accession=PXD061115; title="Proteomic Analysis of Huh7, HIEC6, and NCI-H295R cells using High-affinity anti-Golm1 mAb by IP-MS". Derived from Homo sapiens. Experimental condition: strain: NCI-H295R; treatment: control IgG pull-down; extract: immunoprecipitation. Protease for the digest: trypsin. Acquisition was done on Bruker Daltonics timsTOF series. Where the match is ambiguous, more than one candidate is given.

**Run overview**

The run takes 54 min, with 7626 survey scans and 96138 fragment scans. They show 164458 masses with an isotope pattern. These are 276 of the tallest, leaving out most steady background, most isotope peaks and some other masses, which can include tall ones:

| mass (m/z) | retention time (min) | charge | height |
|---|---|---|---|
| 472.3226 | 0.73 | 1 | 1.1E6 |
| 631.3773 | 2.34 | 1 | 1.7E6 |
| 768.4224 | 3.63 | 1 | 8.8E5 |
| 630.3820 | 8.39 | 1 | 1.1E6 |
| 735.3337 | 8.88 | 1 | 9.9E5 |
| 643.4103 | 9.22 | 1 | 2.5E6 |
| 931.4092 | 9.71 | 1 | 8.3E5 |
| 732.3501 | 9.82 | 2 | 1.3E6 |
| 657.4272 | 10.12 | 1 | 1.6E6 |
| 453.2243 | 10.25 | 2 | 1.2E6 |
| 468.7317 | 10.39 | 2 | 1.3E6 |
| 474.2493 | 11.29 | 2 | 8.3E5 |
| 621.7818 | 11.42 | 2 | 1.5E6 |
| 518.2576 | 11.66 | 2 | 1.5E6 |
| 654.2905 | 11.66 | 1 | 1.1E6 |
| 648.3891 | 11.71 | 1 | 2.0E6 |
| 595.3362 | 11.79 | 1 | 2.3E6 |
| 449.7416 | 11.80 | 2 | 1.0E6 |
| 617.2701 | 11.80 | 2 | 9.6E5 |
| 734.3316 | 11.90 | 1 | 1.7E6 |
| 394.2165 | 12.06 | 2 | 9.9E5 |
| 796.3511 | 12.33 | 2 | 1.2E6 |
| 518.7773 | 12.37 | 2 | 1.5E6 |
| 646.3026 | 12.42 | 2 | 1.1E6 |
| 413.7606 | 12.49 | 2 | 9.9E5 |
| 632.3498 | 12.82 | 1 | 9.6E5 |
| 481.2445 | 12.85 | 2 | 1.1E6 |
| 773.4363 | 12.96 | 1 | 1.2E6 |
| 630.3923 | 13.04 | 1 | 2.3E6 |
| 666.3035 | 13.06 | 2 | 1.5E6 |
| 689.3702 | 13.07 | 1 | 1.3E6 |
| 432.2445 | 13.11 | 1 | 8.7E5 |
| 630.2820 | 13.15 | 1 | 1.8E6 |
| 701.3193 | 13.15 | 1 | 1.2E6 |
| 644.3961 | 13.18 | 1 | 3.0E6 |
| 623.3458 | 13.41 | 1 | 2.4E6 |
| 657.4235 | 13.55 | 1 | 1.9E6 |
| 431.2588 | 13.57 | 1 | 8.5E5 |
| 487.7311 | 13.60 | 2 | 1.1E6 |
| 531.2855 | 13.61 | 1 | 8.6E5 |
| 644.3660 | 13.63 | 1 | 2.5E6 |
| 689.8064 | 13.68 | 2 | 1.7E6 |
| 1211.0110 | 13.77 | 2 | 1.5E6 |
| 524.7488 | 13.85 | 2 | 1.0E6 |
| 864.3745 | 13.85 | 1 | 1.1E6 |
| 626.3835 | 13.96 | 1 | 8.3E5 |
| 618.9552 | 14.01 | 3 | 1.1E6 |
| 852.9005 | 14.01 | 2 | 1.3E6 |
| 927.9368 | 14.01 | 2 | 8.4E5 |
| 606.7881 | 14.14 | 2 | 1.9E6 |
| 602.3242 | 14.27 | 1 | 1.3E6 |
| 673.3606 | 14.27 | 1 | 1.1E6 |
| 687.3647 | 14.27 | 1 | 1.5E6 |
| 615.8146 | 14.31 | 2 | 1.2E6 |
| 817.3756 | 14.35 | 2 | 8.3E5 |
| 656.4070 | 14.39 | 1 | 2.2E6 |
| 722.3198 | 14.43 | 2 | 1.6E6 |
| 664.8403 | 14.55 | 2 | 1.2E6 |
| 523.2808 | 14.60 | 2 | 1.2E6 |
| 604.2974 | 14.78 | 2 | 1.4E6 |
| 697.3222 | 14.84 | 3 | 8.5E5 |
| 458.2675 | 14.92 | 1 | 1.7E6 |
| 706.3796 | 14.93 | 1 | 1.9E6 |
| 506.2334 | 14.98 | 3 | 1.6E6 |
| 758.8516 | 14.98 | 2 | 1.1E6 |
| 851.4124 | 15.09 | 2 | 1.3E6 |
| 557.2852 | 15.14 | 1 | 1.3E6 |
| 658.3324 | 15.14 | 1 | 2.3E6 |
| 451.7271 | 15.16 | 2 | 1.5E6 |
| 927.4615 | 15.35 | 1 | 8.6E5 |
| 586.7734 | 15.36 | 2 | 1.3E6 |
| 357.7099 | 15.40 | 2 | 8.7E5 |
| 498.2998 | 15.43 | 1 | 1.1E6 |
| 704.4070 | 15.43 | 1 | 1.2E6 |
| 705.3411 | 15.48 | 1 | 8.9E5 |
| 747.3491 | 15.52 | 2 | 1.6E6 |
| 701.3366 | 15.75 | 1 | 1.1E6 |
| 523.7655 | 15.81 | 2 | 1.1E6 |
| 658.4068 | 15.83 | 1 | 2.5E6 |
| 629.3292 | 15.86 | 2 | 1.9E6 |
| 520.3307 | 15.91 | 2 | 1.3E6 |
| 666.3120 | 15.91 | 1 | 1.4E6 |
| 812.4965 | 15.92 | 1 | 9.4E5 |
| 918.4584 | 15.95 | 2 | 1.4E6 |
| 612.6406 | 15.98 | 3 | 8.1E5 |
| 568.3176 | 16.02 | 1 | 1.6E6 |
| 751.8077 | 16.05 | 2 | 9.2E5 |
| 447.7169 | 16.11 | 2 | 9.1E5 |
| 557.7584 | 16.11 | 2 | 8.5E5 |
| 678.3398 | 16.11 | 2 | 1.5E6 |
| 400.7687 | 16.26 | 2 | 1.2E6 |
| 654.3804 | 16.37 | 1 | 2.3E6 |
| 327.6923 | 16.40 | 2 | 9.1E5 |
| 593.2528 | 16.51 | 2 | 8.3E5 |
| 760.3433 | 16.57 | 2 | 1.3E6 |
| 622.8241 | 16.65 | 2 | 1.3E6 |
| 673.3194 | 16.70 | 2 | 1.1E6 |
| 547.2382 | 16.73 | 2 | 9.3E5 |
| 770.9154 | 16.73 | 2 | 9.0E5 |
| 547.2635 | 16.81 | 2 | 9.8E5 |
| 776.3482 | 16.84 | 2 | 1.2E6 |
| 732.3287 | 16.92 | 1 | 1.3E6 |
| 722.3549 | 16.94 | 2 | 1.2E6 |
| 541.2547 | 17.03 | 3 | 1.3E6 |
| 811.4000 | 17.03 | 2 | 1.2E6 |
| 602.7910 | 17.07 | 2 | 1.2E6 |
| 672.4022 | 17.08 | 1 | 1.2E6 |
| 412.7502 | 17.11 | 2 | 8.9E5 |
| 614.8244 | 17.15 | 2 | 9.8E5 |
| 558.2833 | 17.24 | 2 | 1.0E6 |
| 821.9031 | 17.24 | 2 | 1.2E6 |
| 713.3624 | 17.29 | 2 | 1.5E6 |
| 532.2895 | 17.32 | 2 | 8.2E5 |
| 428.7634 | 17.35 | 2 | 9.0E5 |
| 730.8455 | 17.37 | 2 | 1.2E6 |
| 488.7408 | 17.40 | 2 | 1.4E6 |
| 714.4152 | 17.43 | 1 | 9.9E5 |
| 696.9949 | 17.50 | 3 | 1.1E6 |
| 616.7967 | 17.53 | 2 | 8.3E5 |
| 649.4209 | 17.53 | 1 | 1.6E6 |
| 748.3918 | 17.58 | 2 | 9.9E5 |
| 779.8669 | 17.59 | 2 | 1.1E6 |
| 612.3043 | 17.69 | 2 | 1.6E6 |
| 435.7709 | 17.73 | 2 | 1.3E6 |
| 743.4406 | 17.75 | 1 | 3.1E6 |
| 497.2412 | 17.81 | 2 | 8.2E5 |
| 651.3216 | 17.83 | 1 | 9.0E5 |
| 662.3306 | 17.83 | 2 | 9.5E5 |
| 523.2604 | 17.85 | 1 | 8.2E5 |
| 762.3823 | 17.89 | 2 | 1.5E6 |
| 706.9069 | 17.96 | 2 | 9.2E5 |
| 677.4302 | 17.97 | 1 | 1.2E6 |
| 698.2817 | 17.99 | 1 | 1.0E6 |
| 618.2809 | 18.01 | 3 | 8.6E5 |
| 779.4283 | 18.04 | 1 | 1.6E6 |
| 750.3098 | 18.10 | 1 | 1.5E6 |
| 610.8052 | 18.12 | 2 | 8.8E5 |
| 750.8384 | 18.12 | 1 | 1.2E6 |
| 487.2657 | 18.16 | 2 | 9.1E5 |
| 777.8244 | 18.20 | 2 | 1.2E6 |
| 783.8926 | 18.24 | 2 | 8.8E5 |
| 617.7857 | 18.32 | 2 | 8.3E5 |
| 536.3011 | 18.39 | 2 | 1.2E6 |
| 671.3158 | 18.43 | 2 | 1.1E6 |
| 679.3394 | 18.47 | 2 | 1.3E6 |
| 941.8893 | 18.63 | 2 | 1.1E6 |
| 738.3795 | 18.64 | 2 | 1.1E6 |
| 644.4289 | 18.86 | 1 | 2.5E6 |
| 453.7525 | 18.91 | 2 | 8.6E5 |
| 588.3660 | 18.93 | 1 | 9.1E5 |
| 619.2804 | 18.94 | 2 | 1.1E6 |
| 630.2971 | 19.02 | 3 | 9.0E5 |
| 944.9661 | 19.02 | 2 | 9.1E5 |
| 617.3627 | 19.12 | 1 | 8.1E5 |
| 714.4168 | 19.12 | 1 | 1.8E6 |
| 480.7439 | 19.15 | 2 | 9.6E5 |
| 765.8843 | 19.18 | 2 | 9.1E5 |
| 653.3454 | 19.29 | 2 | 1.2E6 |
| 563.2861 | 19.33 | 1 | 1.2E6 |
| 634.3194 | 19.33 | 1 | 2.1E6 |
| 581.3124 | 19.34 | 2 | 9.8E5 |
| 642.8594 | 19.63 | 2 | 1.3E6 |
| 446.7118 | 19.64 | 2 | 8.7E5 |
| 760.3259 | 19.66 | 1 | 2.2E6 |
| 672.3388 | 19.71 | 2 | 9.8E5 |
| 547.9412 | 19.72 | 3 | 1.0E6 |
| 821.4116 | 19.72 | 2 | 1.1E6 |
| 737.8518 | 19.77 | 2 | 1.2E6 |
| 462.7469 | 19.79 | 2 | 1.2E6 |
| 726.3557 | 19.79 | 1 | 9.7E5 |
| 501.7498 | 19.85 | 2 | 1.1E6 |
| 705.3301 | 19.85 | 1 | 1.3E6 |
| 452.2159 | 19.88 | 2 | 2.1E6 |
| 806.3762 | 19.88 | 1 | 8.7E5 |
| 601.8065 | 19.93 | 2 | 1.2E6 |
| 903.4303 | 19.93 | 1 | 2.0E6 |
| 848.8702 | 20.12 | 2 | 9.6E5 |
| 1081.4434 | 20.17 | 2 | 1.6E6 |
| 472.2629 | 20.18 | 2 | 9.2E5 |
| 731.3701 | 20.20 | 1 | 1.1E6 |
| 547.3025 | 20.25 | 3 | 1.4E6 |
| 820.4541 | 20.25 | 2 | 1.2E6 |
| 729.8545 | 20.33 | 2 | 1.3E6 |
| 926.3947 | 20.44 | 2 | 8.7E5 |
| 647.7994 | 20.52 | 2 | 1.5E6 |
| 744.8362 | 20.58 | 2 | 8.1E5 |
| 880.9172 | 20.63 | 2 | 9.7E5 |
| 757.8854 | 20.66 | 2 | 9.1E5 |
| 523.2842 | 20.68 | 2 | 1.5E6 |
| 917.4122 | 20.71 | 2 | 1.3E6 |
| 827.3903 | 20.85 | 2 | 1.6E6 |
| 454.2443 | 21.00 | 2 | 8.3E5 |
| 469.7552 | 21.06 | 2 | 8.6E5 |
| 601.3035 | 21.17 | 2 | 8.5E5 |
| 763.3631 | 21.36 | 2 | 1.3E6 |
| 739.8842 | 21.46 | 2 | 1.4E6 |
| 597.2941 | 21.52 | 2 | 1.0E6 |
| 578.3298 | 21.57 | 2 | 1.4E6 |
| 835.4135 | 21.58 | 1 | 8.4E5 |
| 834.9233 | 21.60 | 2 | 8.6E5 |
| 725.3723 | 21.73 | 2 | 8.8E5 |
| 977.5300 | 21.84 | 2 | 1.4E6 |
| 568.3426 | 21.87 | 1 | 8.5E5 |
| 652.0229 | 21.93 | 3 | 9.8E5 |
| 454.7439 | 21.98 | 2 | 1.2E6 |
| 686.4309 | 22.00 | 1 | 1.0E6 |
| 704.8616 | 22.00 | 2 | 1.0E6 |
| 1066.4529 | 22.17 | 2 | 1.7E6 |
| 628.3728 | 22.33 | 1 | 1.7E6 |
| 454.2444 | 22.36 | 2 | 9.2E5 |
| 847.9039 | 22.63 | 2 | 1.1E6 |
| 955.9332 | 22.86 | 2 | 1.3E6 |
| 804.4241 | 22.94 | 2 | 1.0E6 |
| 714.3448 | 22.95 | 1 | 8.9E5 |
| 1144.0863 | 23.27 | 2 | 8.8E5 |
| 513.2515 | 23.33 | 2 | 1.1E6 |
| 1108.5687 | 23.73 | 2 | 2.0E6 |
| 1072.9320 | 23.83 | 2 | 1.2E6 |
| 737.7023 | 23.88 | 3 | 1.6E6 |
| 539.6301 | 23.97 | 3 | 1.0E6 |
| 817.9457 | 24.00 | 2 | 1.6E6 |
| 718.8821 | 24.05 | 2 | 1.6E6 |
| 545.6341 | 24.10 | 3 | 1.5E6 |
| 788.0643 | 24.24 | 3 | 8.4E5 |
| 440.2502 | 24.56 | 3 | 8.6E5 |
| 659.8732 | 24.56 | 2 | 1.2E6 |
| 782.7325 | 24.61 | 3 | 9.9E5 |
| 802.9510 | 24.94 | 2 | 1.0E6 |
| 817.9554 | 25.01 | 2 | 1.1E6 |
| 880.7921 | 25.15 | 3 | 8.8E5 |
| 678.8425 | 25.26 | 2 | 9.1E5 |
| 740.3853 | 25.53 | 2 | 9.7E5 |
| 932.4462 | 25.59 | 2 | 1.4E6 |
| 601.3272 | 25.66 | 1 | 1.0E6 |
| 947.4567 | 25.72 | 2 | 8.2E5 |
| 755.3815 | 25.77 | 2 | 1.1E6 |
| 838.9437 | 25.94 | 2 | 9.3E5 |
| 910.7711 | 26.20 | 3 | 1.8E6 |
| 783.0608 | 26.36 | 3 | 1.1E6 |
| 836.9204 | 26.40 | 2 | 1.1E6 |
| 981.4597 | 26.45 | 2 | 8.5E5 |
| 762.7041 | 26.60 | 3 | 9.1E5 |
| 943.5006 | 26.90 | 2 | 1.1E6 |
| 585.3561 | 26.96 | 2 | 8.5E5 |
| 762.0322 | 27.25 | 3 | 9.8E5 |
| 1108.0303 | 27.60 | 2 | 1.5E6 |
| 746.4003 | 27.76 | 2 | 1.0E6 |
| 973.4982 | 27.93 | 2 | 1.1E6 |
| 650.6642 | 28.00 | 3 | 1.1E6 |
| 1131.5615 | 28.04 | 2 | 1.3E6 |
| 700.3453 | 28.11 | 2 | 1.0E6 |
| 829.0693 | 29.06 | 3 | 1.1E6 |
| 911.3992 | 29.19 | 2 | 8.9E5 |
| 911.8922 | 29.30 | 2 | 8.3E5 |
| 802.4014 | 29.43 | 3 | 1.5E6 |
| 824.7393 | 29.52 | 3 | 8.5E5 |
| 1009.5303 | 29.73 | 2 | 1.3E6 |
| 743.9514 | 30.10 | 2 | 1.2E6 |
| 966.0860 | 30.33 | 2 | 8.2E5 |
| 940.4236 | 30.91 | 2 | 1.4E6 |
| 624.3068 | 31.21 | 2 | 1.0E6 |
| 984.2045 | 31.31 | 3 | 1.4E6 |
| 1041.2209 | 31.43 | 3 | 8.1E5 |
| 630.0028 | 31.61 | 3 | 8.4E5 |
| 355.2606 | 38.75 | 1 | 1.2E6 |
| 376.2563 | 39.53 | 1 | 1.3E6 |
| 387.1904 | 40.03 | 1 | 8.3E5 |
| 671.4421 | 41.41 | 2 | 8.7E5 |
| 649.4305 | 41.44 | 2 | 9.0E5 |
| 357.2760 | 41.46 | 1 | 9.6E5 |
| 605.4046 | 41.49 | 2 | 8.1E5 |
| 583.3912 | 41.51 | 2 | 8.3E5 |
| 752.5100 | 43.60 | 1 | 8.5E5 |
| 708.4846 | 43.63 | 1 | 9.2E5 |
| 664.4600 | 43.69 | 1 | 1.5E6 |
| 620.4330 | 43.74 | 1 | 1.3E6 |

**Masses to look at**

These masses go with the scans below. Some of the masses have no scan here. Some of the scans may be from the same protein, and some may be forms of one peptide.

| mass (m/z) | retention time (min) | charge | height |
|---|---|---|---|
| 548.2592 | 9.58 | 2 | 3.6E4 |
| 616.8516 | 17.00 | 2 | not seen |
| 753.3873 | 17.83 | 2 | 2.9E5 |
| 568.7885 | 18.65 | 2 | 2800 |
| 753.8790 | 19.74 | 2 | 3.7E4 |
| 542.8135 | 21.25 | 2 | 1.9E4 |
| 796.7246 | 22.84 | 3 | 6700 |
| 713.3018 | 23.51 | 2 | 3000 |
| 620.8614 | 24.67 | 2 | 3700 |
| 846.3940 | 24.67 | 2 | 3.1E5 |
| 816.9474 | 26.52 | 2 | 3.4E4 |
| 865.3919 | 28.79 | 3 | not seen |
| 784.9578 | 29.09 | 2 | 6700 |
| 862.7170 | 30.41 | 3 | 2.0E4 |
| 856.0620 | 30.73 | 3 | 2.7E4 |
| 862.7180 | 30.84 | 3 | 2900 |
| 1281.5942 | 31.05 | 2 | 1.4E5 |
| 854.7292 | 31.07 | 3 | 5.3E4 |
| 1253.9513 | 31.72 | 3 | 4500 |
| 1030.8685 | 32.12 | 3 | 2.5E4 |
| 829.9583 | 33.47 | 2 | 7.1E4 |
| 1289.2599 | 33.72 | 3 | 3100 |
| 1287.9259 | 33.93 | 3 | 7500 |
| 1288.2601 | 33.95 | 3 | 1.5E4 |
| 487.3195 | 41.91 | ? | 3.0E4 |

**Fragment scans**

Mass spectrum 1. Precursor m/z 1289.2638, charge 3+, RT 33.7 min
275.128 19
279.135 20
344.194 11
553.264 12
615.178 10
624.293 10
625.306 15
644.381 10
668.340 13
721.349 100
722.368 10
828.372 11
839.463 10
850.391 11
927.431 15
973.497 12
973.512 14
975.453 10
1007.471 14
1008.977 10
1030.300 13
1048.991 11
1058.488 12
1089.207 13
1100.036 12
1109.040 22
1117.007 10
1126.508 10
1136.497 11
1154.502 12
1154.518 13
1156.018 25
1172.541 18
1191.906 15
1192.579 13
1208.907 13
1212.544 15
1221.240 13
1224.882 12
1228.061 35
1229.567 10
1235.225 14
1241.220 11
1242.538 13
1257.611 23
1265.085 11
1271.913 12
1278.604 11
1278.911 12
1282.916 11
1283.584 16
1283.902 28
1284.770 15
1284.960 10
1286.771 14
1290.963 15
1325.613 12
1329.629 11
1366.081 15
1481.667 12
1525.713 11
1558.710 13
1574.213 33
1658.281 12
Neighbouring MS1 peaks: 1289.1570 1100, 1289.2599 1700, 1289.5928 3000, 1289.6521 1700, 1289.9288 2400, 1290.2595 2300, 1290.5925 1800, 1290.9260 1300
Assignment: DKVSLTC[+57.0215]MITDFFPEDITVEW[+3.9949]QWNGQPAENYK (confidence 15%); DKVSLTC[+57.0215]MITDFFPEDITVEWQW[+3.9949]NGQPAENYK (confidence 15%)
The site of the modification is ambiguous.
Fragment assignments for the leading candidate: y(4) (553.264); y(5) (624.293); y(6) (721.349); y(15)++ (927.431); y(19)++ (1154.518); y(20)++ (1228.061); b(13) (1558.710); y(16)-NH3++ (975.453); b(18)-NH3++ (1048.991); precursor-NH3+++ (1283.584)

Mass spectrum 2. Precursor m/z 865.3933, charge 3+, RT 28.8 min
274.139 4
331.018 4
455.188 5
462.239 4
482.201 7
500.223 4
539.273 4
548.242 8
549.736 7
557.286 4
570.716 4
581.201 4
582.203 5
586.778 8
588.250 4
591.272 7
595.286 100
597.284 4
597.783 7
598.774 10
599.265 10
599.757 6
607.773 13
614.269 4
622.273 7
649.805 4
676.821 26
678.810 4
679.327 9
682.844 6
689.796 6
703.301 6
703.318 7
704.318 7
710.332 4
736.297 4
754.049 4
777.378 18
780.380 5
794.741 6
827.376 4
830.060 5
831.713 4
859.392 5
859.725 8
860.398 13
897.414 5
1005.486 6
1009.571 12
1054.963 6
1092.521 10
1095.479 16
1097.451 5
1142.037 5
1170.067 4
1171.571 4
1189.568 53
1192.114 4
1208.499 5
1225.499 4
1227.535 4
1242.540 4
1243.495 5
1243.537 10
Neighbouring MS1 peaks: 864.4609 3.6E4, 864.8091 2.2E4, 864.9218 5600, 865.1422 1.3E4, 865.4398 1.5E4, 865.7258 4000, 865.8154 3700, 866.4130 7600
Assignment: SVSLTC[+57.0215]M[+31.9898]INGFYPSDISVEWEK (confidence 35%)
Fragment assignments: y(3) (462.239); y(4) (591.272); y(6) (777.378); y(8) (1005.486); y(9) (1092.521); y(10) (1189.568); y(10)++ (595.286); y(11)++ (676.821); b(3) (274.139); b(10) (1095.479); b(11) (1242.540); y(10)-H2O (1171.571); y(10)-NH3++ (586.778); y(14)-NH3++ (827.376); precursor-H2O+++ (859.392); precursor-NH3+++ (859.725); int(NGFY) (482.201)

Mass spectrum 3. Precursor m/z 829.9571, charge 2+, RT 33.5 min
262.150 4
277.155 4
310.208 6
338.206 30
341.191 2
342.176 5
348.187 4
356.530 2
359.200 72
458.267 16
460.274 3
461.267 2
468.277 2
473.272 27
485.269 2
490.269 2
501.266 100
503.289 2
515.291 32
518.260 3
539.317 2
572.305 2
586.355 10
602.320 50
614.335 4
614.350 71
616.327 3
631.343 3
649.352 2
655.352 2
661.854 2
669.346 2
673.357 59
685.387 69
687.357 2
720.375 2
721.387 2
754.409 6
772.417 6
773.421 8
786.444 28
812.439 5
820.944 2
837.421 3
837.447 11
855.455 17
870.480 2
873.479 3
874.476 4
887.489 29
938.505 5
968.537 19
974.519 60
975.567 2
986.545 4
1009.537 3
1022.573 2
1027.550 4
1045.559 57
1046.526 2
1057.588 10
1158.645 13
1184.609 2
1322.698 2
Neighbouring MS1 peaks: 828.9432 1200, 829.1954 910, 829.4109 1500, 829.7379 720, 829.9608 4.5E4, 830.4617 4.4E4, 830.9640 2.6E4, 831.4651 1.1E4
Assignment: unidentified

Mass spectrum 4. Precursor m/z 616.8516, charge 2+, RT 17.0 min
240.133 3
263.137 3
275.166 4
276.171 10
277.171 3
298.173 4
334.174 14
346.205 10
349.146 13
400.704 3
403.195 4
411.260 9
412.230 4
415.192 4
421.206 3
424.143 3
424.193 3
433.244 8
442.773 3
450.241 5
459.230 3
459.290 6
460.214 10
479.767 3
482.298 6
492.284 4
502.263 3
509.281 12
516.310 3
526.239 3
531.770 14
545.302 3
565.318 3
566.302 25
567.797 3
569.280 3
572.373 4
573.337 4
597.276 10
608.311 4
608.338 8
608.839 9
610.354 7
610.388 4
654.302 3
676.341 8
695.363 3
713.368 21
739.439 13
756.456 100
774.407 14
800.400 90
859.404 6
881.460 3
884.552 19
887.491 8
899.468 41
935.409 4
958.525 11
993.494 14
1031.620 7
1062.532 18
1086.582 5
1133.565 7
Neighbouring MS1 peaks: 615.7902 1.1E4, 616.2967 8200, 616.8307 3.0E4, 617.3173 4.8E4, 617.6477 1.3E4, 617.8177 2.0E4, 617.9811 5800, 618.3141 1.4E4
Assignment: SNFKPSLLAQK (confidence 99%)
Source protein: AP-2 complex subunit mu (AP2M1, Q96CW1)
Fragment assignments: y(2) (275.166); y(3) (346.205); y(4) (459.290); y(5) (572.373); y(7) (756.456); y(8) (884.552); y(8)++ (442.773); y(9) (1031.620); y(9)++ (516.310); y(10)++ (573.337); b(3) (349.146); b(7) (774.407); b(8) (887.491); b(9) (958.525); b(9)++ (479.767); b(10) (1086.582); y(7)-NH3 (739.439); b(4)-H2O (459.230); b(4)-NH3 (460.214); precursor-NH3++ (608.338); int(PSL) (298.173); int(PSLL) (411.260); int(PSLLAQ) (610.354); precursor-NH3++ iso1 (608.839)
Likely co-fragmented peptide: VAYVSFGPHAGK, 2+, precursor 616.82. Ions: b(3) (334.174); b(4) (433.244); y(5) (509.281); y(6) (566.302); y(7) (713.368); y(8) (800.400); y(9) (899.468); y(10) (1062.532); y(11) (1133.565)

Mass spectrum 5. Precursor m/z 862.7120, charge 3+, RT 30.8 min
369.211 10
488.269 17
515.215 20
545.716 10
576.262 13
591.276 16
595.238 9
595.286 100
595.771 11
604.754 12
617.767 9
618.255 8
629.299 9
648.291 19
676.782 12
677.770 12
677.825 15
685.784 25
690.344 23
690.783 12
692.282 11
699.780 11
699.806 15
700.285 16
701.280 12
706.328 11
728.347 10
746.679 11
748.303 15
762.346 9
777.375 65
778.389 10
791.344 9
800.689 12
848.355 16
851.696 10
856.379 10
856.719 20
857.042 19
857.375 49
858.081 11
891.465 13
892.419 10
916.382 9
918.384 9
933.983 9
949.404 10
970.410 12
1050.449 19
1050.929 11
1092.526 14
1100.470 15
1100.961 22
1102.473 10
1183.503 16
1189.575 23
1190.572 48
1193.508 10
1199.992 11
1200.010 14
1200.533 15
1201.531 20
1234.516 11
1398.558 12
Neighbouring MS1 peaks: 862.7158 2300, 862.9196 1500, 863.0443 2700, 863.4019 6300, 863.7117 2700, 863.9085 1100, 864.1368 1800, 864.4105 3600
Assignment: not identified

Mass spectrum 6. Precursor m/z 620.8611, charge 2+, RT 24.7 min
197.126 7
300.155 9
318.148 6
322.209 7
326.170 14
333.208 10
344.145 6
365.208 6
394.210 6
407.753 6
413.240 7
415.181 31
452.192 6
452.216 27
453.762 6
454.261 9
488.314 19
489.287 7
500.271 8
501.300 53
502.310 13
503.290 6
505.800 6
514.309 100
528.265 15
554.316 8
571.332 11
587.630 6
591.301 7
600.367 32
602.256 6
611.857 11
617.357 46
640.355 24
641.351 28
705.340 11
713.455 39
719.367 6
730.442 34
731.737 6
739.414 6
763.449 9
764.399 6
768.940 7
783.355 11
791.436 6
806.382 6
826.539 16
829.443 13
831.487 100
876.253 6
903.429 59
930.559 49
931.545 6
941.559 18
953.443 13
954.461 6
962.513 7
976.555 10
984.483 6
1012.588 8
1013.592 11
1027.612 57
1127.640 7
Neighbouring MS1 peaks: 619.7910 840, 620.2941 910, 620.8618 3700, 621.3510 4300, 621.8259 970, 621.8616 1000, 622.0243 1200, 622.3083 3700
Assignment: LDADLLVPASVK (confidence 99%)
Source protein: PH-interacting protein (PHIP, Q8WWQ0)
Fragment assignments: y(3) (333.208); y(5) (501.300); y(6) (600.367); y(7) (713.455); y(8) (826.539); y(9) (941.559); y(10) (1012.588); y(11) (1127.640); b(3) (300.155); b(4) (415.181); b(5) (528.265); b(6) (641.351); a(5) (500.271); precursor-H2O++ (611.857); int(ADLL) (413.240)
Likely co-fragmented peptide: APIRPDIVNFVHTNLR, 3+, precursor 621.35. Ions: y(4) (503.290); y(5) (640.355); y(6) (739.414); b(9) (976.555)

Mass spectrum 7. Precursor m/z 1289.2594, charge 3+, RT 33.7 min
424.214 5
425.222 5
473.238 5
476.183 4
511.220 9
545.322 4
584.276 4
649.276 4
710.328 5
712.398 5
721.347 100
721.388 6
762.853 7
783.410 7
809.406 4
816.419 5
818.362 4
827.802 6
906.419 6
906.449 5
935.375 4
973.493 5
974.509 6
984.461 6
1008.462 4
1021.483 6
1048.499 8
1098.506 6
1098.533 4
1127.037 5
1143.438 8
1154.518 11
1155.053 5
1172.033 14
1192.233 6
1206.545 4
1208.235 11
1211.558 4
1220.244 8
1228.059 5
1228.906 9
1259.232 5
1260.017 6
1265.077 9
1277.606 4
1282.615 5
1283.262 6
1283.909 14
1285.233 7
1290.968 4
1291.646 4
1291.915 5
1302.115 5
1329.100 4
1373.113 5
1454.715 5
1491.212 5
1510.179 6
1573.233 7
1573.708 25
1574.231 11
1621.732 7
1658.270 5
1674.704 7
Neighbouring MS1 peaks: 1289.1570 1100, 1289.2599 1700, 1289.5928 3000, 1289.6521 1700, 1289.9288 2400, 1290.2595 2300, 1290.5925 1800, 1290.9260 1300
Assignment: DKVSLTC[+57.0215]MITDFFPEDITVEW[+3.9949]QWNGQPAENYK (confidence 35%)
Fragment assignments: y(3) (424.214); y(6) (721.347); y(8) (906.419); y(10) (1206.545); y(12)++ (762.853); y(19)++ (1154.518); y(20)++ (1228.059); b(9) (1048.499); b(26)++ (1573.233); b(27)++ (1621.732); y(13)-H2O++ (818.362); b(19)-NH3++ (1098.506); precursor-H2O+++ (1283.262)

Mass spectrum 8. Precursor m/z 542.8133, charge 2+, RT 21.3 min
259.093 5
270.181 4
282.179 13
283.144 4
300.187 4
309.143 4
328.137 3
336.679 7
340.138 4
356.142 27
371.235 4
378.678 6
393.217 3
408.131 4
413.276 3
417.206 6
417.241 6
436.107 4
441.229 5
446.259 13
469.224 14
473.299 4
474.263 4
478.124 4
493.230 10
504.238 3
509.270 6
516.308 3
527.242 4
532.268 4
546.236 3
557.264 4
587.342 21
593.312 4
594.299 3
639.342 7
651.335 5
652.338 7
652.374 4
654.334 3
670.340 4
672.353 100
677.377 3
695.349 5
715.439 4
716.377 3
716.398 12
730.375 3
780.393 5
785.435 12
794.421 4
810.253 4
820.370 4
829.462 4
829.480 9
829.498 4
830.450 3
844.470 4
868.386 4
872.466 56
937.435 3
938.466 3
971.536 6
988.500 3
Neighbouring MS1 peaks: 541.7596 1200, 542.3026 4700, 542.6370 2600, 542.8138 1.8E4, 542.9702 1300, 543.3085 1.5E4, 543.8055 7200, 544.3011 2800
Assignment: LVSIPEEIGK (confidence 99%)
Source protein: Leucine-rich repeat and calponin homology domain-containing protein 2 (LRCH2, Q5VUJ6)
Fragment assignments: y(4) (446.259); y(6) (672.353); y(6)++ (336.679); y(7) (785.435); y(7)++ (393.217); y(8) (872.466); y(9) (971.536); b(3) (300.187); b(4) (413.276); y(6)-H2O (654.334); b(3)-H2O (282.179); int(EE) (259.093); int(PEE) (356.142); int(IPEE) (469.224)

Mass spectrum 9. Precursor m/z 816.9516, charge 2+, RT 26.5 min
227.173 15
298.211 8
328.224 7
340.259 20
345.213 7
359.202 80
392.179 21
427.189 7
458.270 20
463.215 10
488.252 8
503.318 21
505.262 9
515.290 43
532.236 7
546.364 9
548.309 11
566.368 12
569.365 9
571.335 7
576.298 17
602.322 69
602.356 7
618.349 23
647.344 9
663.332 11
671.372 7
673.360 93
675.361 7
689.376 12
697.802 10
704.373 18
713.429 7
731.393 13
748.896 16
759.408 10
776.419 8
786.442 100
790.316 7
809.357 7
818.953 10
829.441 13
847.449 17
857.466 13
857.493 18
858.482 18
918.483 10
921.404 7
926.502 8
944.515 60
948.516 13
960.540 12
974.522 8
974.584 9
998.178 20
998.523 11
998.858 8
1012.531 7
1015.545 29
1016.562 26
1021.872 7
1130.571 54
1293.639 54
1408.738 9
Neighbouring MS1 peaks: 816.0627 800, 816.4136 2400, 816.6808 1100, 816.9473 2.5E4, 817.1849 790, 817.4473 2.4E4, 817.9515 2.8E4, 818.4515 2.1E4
Assignment: LLIYAASDLASGVPSR (confidence 99%)
Fragment assignments: y(3) (359.202); y(4) (458.270); y(5) (515.290); y(6) (602.322); y(7) (673.360); y(8) (786.442); y(12) (1130.571); y(13) (1293.639); b(2) (227.173); b(3) (340.259); b(4) (503.318); b(8) (847.449); b(9) (960.540); b(8)-H2O (829.441)

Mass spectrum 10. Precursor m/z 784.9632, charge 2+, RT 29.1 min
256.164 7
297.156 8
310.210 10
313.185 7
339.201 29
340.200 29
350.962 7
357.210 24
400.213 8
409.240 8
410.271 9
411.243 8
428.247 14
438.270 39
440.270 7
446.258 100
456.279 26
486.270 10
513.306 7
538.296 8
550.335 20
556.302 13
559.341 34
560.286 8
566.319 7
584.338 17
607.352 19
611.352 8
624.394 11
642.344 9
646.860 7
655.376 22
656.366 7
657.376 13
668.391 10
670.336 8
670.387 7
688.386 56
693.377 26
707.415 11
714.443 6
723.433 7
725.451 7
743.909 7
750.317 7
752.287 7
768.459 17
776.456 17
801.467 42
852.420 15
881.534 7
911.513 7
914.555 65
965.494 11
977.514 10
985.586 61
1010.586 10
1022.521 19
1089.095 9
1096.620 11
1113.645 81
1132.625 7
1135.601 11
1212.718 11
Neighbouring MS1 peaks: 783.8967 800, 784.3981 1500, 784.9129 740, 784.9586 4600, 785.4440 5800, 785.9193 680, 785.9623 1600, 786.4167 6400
Assignment: VGVTVQALLELPTTK (confidence 99%)
Source protein: Leucine-rich repeat and calponin homology domain-containing protein 2 (LRCH2, Q5VUJ6)
Fragment assignments: y(4) (446.258); y(5) (559.341); y(6) (688.386); y(7) (801.467); y(8) (914.555); y(9) (985.586); y(10) (1113.645); y(11) (1212.718); y(12)++ (657.376); b(3) (256.164); b(4) (357.210); b(5) (456.279); b(6) (584.338); b(7) (655.376); b(8) (768.459); b(9) (881.534); b(10) (1010.586); y(4)-H2O (428.247); y(10)-NH3 (1096.620); b(4)-H2O (339.201); b(5)-H2O (438.270); b(6)-H2O (566.319); precursor-NH3++ (776.456); int(QAL) (313.185)

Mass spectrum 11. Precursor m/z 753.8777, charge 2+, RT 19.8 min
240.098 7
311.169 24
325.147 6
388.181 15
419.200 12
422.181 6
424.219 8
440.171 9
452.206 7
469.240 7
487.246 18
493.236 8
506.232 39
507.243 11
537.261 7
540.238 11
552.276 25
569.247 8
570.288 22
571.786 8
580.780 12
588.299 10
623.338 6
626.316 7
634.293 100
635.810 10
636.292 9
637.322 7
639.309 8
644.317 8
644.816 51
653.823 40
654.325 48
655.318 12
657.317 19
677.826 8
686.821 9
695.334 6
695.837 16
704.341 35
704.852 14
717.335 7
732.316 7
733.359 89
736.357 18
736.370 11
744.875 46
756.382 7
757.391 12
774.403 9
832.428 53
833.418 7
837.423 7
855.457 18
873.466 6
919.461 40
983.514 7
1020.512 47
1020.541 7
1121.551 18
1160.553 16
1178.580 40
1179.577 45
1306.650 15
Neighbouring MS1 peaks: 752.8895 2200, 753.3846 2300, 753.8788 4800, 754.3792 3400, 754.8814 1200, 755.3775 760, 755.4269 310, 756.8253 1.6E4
Assignment: VTQGTTSVVQSFN[-17.0265]R (confidence 70%)
Fragment assignments: y(3) (419.200); y(4) (506.232); y(5) (634.293); y(6) (733.359); y(7) (832.428); y(8) (919.461); y(9) (1020.512); y(10) (1121.551); y(11) (1178.580); y(12) (1306.650); y(12)++ (653.823); y(13)++ (704.341); b(5) (487.246); b(6) (588.299); b(8) (774.403); b(9) (873.466); y(10)-H2O++ (552.276); y(11)-H2O (1160.553); y(11)-H2O++ (580.780); y(12)-H2O++ (644.816); y(13)-H2O++ (695.334); y(13)-NH3++ (695.837); b(3)-H2O (311.169); b(5)-H2O (469.240); b(6)-H2O (570.288); b(7)-H2O (657.317); b(8)-H2O (756.382); b(9)-H2O (855.457); b(10)-H2O (983.514); precursor-H2O++ (744.875); int(TQGT) (388.181); y(12)++ iso1 (654.325); y(11) iso1 (1179.577)

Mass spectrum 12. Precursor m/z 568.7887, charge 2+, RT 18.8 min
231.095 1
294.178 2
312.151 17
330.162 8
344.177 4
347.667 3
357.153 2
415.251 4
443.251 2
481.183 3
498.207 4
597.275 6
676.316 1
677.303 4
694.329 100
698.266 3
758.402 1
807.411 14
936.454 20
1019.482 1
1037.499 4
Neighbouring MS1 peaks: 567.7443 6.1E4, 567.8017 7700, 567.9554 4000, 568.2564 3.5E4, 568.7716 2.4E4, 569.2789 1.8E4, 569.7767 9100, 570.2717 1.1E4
Assignment: VTEIPVC[+57.0215]YR (confidence 99%)
Source protein: Leucine-rich repeat and calponin homology domain-containing protein 2 (LRCH2, Q5VUJ6)
Fragment assignments: y(3) (498.207); y(4) (597.275); y(5) (694.329); y(5)++ (347.667); y(6) (807.411); y(7) (936.454); y(8) (1037.499); b(3) (330.162); y(3)-NH3 (481.183); y(5)-NH3 (677.303); y(8)-H2O (1019.482); b(3)-H2O (312.151); int(TE) (231.095); int(TEI) (344.177); int(PVC[+57.0215]) (357.153)

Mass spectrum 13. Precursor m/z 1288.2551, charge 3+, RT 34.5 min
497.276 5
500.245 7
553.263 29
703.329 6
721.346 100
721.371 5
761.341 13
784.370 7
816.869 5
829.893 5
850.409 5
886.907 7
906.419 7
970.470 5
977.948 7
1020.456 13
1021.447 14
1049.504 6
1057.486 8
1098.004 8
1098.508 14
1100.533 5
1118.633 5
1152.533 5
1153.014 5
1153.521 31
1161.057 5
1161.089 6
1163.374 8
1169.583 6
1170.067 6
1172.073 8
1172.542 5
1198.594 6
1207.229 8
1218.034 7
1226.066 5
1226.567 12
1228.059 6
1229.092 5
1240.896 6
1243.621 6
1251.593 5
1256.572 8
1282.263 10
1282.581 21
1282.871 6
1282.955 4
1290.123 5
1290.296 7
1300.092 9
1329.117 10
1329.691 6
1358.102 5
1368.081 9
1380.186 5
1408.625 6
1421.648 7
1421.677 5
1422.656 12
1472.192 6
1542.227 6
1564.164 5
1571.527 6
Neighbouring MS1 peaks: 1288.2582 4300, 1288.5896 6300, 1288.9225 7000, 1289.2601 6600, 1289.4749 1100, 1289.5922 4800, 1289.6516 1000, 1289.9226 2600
Assignment: DKVSLTC[+57.0215]MITDFFPEDITVEWQWN[+0.9840]GQPAENYK (confidence 75%)
Fragment assignments: y(4) (553.263); y(6) (721.346); y(8) (906.419); y(9) (1021.447); y(12)++ (761.341); y(19)++ (1153.014); y(20)++ (1226.567); y(21)++ (1300.092); b(18)++ (1057.486); b(23)++ (1421.648); y(6)-H2O (703.329); y(13)-H2O++ (816.869); y(20)-NH3++ (1218.034); b(19)-H2O++ (1098.004); b(19)-NH3++ (1098.508); precursor-H2O+++ (1282.263); precursor-NH3+++ (1282.581)

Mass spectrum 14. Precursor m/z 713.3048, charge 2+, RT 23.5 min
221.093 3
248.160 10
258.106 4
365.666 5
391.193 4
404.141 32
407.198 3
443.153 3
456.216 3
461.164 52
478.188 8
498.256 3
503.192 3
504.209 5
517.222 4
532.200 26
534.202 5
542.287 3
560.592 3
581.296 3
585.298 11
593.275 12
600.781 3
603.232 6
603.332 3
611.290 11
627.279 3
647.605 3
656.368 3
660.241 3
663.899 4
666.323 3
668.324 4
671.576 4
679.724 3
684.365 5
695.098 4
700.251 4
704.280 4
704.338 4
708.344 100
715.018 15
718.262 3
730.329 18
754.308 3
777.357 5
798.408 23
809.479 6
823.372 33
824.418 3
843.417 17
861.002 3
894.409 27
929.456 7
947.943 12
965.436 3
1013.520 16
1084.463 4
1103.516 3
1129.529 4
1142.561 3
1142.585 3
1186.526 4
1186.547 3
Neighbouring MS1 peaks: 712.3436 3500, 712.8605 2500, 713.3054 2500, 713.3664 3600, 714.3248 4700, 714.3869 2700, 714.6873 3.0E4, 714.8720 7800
Assignment: [-17.0265]-QEYGAADPGFTMR (confidence 99%)
Source protein: Leucine-rich repeat and calponin homology domain-containing protein 2 (LRCH2, Q5VUJ6)
Fragment assignments: y(3) (407.198); y(5) (611.290); y(6) (708.344); y(7) (823.372); y(8) (894.409); y(9) (965.436); y(11)++ (593.275); b(3) (404.141); b(4) (461.164); b(5) (532.200); b(6) (603.232); b(7) (718.262); b(4)-H2O (443.153); b(7)-H2O (700.251); int(AAD) (258.106)

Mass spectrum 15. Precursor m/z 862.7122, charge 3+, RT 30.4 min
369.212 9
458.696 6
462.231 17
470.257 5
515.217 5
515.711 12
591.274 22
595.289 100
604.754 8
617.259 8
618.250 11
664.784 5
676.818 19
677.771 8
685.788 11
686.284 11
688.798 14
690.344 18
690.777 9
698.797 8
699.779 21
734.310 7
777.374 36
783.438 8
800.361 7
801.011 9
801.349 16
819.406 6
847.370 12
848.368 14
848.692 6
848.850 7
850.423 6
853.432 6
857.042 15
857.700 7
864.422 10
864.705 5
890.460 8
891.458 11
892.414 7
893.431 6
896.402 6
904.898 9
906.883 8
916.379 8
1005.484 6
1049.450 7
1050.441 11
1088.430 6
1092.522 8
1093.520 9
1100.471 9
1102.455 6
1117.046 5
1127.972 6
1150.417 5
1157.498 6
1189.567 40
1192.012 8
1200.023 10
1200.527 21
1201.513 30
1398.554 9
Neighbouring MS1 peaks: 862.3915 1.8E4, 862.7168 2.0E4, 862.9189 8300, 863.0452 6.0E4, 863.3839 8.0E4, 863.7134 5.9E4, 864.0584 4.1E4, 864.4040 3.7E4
Assignment: no reliable match

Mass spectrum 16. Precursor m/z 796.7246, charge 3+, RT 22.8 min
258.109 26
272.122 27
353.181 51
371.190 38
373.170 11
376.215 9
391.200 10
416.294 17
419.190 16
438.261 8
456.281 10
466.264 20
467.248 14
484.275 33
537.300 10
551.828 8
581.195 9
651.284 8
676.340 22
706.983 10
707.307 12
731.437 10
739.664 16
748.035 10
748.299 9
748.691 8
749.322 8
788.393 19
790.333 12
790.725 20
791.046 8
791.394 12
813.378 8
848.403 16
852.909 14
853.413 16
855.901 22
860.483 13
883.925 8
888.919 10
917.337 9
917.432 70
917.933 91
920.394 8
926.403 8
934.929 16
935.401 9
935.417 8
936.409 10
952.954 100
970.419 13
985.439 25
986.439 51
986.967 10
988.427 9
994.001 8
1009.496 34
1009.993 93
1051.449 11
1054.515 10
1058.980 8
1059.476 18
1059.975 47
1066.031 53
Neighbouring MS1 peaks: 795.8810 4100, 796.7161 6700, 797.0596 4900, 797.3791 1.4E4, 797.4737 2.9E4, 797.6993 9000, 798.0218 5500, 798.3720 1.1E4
Assignment: EQLLAEEEDDDLKEVTDLRK (confidence 90%)
Source protein: Leucine-rich repeat and calponin homology domain-containing protein 2 (LRCH2, Q5VUJ6)
Fragment assignments: y(3) (416.294); y(6) (731.437); y(7) (860.483); y(13)++ (788.393); y(14)++ (852.909); y(15)++ (917.432); y(16)++ (952.954); y(17)++ (1009.496); y(18)++ (1066.031); b(2) (258.109); b(3) (371.190); b(4) (484.275); b(3)-H2O (353.181); b(4)-H2O (466.264); b(4)-NH3 (467.248); b(5)-H2O (537.300); a(4) (456.281); precursor-H2O+++ (790.725); precursor-NH3+++ (791.046); y(14)++ iso1 (853.413); y(15)++ iso1 (917.933)
Likely co-fragmented peptide: GDVFTC[+57.0215]SVM[+15.9949]HEALHNHYTQK, 3+, precursor 797.35. Ions: b(3) (272.122); y(3) (376.215); b(4) (419.190); y(5) (676.340)

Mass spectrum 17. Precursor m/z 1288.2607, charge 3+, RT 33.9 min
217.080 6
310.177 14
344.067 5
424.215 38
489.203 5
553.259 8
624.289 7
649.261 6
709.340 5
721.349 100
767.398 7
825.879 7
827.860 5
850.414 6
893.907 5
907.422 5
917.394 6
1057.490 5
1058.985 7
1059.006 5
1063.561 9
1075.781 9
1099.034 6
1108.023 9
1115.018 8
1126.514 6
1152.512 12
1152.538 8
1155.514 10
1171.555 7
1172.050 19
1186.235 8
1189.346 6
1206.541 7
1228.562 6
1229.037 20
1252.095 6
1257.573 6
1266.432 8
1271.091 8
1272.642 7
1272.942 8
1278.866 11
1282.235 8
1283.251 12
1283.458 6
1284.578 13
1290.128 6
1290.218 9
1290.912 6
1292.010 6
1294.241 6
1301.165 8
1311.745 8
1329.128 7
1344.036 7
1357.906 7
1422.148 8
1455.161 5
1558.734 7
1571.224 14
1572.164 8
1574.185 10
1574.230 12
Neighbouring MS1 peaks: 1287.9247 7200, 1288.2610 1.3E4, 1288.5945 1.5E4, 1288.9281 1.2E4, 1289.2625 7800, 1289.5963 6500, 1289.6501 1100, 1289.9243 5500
Assignment: DKVSLTC[+57.0215]MITDFFPEDITVEWQWNGQPAENYK at M+1 (confidence 90%)
Fragment assignments: y(2) (310.177); y(3) (424.215); y(4) (553.259); y(5) (624.289); y(6) (721.349); y(10) (1206.541); y(19)++ (1152.538); b(13) (1558.734); b(18)++ (1057.490); b(20)++ (1171.555); b(26)++ (1571.224); y(24)-H2O++ (1455.161); precursor-NH3+++ (1282.235); b(20)++ iso1 (1172.050)

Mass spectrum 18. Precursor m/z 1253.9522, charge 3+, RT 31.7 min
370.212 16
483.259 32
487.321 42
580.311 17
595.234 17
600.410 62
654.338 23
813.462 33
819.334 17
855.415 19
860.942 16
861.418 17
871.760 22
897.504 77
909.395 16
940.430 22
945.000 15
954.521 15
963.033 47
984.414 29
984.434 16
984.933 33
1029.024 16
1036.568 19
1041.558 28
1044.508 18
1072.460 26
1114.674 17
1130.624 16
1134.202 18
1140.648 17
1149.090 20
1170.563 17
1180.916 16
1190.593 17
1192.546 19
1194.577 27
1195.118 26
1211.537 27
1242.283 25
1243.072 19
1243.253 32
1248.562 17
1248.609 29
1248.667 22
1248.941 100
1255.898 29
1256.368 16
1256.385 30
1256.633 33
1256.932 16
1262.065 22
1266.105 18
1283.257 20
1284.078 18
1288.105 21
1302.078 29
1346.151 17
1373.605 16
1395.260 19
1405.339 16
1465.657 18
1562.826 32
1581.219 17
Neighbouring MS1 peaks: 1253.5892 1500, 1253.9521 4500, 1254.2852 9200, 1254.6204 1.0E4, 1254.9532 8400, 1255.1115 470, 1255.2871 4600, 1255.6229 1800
Assignment: APISNPGMSEAGNFGGNSFMPAN[+0.9840]GLTVAQNQVLNLIK (confidence 50%); APISNPGMSEAGNFGGNSFMPANGLTVAQN[+0.9840]QVLNLIK (confidence 15%); APISNPGMSEAGNFGGNSFMPANGLTVAQ[+0.9840]NQVLNLIK (confidence 10%)
The site of the modification is ambiguous.
Source protein: Replication protein A 32 kDa subunit (RPA2, P15927), if the peptide is right
Fragment assignments for the leading candidate: y(4) (487.321); y(5) (600.410); y(15)++ (813.462); y(17)++ (897.504); y(18)++ (963.033); y(19)++ (1036.568); b(5) (483.259); b(6) (580.311); b(9) (855.415); b(10) (984.434); b(14) (1373.605); y(18)-NH3++ (954.521)

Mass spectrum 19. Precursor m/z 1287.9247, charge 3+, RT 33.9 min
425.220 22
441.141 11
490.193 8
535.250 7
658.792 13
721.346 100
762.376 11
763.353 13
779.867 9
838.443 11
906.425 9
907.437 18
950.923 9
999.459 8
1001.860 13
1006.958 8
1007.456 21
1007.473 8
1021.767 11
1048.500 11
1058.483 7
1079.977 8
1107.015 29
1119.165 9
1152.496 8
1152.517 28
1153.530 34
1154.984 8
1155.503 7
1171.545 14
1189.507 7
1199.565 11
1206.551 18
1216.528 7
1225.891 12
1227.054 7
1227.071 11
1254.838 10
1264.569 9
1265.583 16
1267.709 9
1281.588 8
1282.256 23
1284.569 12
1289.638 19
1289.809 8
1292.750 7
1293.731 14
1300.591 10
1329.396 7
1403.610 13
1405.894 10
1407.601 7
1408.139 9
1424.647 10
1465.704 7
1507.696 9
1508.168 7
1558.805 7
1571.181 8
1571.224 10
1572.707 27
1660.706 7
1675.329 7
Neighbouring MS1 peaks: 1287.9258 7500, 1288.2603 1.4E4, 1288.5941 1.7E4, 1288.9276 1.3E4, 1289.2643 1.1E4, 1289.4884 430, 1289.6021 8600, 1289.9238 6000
Assignment: DKVSLTC[+57.0215]MITDFFPEDITVEWQWNGQPAENYK (confidence 90%)
Fragment assignments: y(6) (721.346); y(8) (906.425); y(10) (1206.551); y(19)++ (1152.517); y(23)++ (1407.601); b(9) (1048.500); b(11) (1264.569); b(13)++ (779.867); b(17)++ (1006.958); b(19)++ (1107.015); b(20)++ (1171.545); b(26)++ (1571.224); y(4)-H2O (535.250); y(10)-NH3 (1189.507); y(11)-H2O++ (658.792); precursor-NH3+++ (1282.256)

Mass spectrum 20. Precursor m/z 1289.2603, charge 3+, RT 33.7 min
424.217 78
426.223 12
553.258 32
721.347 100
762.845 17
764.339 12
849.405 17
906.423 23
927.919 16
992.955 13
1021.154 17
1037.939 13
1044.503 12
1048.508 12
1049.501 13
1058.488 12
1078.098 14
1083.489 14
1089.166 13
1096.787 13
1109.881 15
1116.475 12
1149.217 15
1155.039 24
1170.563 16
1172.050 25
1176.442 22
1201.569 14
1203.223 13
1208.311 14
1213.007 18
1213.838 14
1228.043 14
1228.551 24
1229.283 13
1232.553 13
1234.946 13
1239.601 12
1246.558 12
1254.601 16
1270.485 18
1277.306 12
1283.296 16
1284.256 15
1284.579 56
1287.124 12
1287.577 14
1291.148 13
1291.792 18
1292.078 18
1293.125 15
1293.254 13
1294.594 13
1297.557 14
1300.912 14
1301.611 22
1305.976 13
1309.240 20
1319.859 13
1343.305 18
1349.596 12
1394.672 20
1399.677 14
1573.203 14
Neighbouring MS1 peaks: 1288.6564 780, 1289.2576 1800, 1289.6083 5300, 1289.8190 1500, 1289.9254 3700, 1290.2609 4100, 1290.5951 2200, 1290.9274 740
Assignment: DKVSLTC[+57.0215]MITDFFPEDITVEWQW[+3.9949]NGQPAENYK (confidence 20%); DKVSLTC[+57.0215]MITDFFPEDITVEW[+3.9949]QWNGQPAENYK (confidence 20%)
The site of the modification is ambiguous.
Fragment assignments for the leading candidate: y(3) (424.217); y(4) (553.258); y(6) (721.347); y(7) (849.405); y(8) (906.423); y(12)++ (762.845); y(20)++ (1228.043); b(9) (1048.508); b(26)++ (1573.203); b(11)-H2O (1246.558); y(20)++ iso1 (1228.551)

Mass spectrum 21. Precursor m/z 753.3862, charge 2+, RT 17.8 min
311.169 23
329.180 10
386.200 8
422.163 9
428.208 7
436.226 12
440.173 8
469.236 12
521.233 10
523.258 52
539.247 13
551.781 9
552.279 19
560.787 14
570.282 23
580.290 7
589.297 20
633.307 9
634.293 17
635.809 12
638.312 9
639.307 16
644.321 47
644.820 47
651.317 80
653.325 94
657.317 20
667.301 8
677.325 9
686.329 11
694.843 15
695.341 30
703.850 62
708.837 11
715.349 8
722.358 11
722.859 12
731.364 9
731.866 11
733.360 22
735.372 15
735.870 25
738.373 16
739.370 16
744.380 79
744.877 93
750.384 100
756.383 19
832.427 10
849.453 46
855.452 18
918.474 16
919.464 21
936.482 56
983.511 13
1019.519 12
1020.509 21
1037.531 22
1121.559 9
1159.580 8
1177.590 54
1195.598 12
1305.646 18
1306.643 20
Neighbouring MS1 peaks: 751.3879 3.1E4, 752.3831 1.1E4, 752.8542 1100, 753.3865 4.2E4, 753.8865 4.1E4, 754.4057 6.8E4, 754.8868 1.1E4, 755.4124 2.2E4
Assignment: VTQGT[-18.0106]TSVVQSFNR (confidence 70%); VTQGTT[-18.0106]SVVQSFNR (confidence 20%)
The site of the modification is ambiguous.
Fragment assignments for the leading candidate: y(3) (436.226); y(4) (523.258); y(5) (651.317); y(6) (750.384); y(7) (849.453); y(8) (936.482); y(9) (1037.531); y(10)++ (560.787); y(11) (1177.590); y(11)++ (589.297); y(12) (1305.646); y(12)++ (653.325); y(13)++ (703.850); b(3) (329.180); b(4) (386.200); b(5) (469.236); b(6) (570.282); b(7) (657.317); b(8) (756.383); b(9) (855.452); b(10) (983.511); y(5)-H2O (633.307); y(5)-NH3 (634.293); y(6)-NH3 (733.360); y(7)-NH3 (832.427); y(8)-H2O (918.474); y(8)-NH3 (919.464); y(9)-H2O (1019.519); y(9)-NH3 (1020.509); y(10)-H2O++ (551.781); y(11)-H2O (1159.580); y(11)-H2O++ (580.290); y(12)-H2O++ (644.321); y(12)-NH3++ (644.820); y(13)-H2O++ (694.843); y(13)-NH3++ (695.341); b(3)-H2O (311.169); b(6)-H2O (552.279); b(7)-H2O (639.307); b(8)-H2O (738.373); precursor-H2O++ (744.380); precursor-NH3++ (744.877); y(12) iso1 (1306.643)

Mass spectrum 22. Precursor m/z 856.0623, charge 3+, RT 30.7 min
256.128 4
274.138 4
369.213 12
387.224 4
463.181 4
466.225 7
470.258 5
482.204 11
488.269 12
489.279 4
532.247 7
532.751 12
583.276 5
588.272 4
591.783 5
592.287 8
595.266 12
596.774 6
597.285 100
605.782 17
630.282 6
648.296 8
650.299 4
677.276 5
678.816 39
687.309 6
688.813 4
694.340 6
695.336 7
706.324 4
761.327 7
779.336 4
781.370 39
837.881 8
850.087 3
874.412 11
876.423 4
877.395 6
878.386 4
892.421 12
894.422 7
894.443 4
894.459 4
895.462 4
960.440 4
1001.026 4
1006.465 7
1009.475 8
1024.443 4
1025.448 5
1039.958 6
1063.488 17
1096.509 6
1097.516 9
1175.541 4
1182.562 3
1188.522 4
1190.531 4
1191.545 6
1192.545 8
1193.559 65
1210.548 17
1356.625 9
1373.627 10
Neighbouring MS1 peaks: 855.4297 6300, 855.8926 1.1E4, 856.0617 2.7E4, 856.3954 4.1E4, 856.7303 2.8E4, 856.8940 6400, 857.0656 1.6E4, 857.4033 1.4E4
Assignment: SVSLTC[+57.0215]MINGFYPSDISVEW[+3.9949]EK (confidence 90%)
Fragment assignments: y(3) (466.225); y(4) (595.266); y(5) (694.340); y(6) (781.370); y(7) (894.459); y(8) (1009.475); y(9) (1096.509); y(10) (1193.559); y(10)++ (597.285); y(11) (1356.625); y(11)++ (678.816); y(14)++ (837.881); y(15)++ (894.422); y(17)++ (1039.958); y(20)++ (1190.531); b(3) (274.138); b(4) (387.224); b(5) (488.269); b(6) (648.296); b(7) (779.336); b(8) (892.421); b(9) (1006.465); b(10) (1063.488); b(11) (1210.548); b(12) (1373.627); y(10)-H2O (1175.541); y(10)-H2O++ (588.272); b(3)-H2O (256.128); b(4)-H2O (369.213); b(5)-H2O (470.258); b(6)-H2O (630.282); b(7)-H2O (761.327); b(8)-H2O (874.412); b(11)-H2O (1192.545); a(11) (1182.562); int(YPSD) (463.181); int(NGFY) (482.204)

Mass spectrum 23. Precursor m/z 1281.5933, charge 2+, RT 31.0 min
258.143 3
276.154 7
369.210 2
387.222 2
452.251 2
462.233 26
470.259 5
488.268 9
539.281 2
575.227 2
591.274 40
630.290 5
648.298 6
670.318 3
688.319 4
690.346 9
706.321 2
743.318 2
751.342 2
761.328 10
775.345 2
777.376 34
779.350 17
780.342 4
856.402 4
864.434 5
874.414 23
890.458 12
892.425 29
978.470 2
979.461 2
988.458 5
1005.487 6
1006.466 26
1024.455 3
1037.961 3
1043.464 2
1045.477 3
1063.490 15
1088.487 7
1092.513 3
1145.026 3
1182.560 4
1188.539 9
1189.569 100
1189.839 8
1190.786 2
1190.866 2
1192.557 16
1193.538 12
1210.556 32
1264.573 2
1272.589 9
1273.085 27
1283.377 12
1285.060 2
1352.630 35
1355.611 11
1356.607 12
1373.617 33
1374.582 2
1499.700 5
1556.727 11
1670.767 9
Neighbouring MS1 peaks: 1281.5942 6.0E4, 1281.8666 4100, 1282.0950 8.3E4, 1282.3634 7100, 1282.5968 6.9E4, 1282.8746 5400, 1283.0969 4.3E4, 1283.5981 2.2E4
Relative to scan 22, this peptide measures about 3.99 Da lighter. Shared peaks include scan 22's b(4), b(5), b(6), b(8), b(9), b(10), b(11) and b(12). Shifted by that mass: scan 22's y(3) to 462.233, y(4) to 591.274, y(5) to 690.346, y(6) to 777.376, y(7) to 890.458.
Assignment: SVSLTC[+57.0215]MINGFYPSDISVEWEK (confidence 99%)
Fragment assignments: y(2) (276.154); y(3) (462.233); y(4) (591.274); y(5) (690.346); y(6) (777.376); y(7) (890.458); y(8) (1005.487); y(9) (1092.513); y(10) (1189.569); y(11) (1352.630); y(12) (1499.700); y(13) (1556.727); y(14) (1670.767); y(17)++ (1037.961); y(18)++ (1088.487); y(19)++ (1145.026); y(20)++ (1188.539); b(4) (387.222); b(5) (488.268); b(6) (648.298); b(8) (892.425); b(9) (1006.466); b(10) (1063.490); b(11) (1210.556); b(12) (1373.617); y(2)-H2O (258.143); b(4)-H2O (369.210); b(5)-H2O (470.259); b(6)-H2O (630.290); b(7)-H2O (761.328); b(8)-H2O (874.414); b(9)-H2O (988.458); b(10)-H2O (1045.477); b(11)-NH3 (1193.538); b(12)-H2O (1355.611); a(8) (864.434); a(9) (978.470); a(11) (1182.560); precursor-H2O++ (1272.589); precursor-NH3++ (1273.085); b(12)-H2O iso1 (1356.607)

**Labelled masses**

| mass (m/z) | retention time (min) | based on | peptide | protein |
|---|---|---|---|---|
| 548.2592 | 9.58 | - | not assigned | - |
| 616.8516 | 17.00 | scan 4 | SNFKPSLLAQK | AP2M1 |
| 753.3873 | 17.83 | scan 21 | VTQGT[-18.0106]TSVVQSFNR (site uncertain) | - |
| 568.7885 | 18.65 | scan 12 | VTEIPVC[+57.0215]YR | LRCH2 |
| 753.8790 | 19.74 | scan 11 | VTQGTTSVVQSFN[-17.0265]R (uncertain) | - |
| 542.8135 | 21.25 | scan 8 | LVSIPEEIGK | LRCH2 |
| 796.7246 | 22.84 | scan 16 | EQLLAEEEDDDLKEVTDLRK | LRCH2 |
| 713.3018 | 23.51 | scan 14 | [-17.0265]-QEYGAADPGFTMR | LRCH2 |
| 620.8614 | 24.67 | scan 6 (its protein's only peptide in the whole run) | LDADLLVPASVK | PHIP (rests on one peptide) |
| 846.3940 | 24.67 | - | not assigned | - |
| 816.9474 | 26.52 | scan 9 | LLIYAASDLASGVPSR | - |
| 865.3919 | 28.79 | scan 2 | SVSLTC[+57.0215]M[+31.9898]INGFYPSDISVEWEK (only a guess) | - |
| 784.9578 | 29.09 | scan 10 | VGVTVQALLELPTTK | LRCH2 |
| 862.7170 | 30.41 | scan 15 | not assigned | - |
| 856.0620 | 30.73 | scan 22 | SVSLTC[+57.0215]MINGFYPSDISVEW[+3.9949]EK | - |
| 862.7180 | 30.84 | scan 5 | not assigned | - |
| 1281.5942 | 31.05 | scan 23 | SVSLTC[+57.0215]MINGFYPSDISVEWEK | - |
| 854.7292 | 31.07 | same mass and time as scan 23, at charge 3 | SVSLTC[+57.0215]MINGFYPSDISVEWEK | - |
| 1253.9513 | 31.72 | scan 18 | APISNPGMSEAGNFGGNSFMPAN[+0.9840]GLTVAQNQVLNLIK (only a guess) | RPA2, if the peptide is right |
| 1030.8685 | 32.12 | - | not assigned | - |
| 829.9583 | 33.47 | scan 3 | not assigned | - |
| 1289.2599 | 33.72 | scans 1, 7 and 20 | DKVSLTC[+57.0215]MITDFFPEDITVEW[+3.9949]QWNGQPAENYK (only a guess) | - |
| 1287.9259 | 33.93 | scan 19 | DKVSLTC[+57.0215]MITDFFPEDITVEWQWNGQPAENYK | - |
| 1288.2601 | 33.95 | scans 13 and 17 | DKVSLTC[+57.0215]MITDFFPEDITVEWQWNGQPAENYK at M+1 | - |
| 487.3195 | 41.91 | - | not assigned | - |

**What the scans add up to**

- Scans 8, 10, 12, 14 and 16: 5 peptides of Leucine-rich repeat and calponin homology domain-containing protein 2 (LRCH2, Q5VUJ6). These scans cover residues 191-200, 259-267, 456-475, 624-636 and 744-758 of its 765 residues.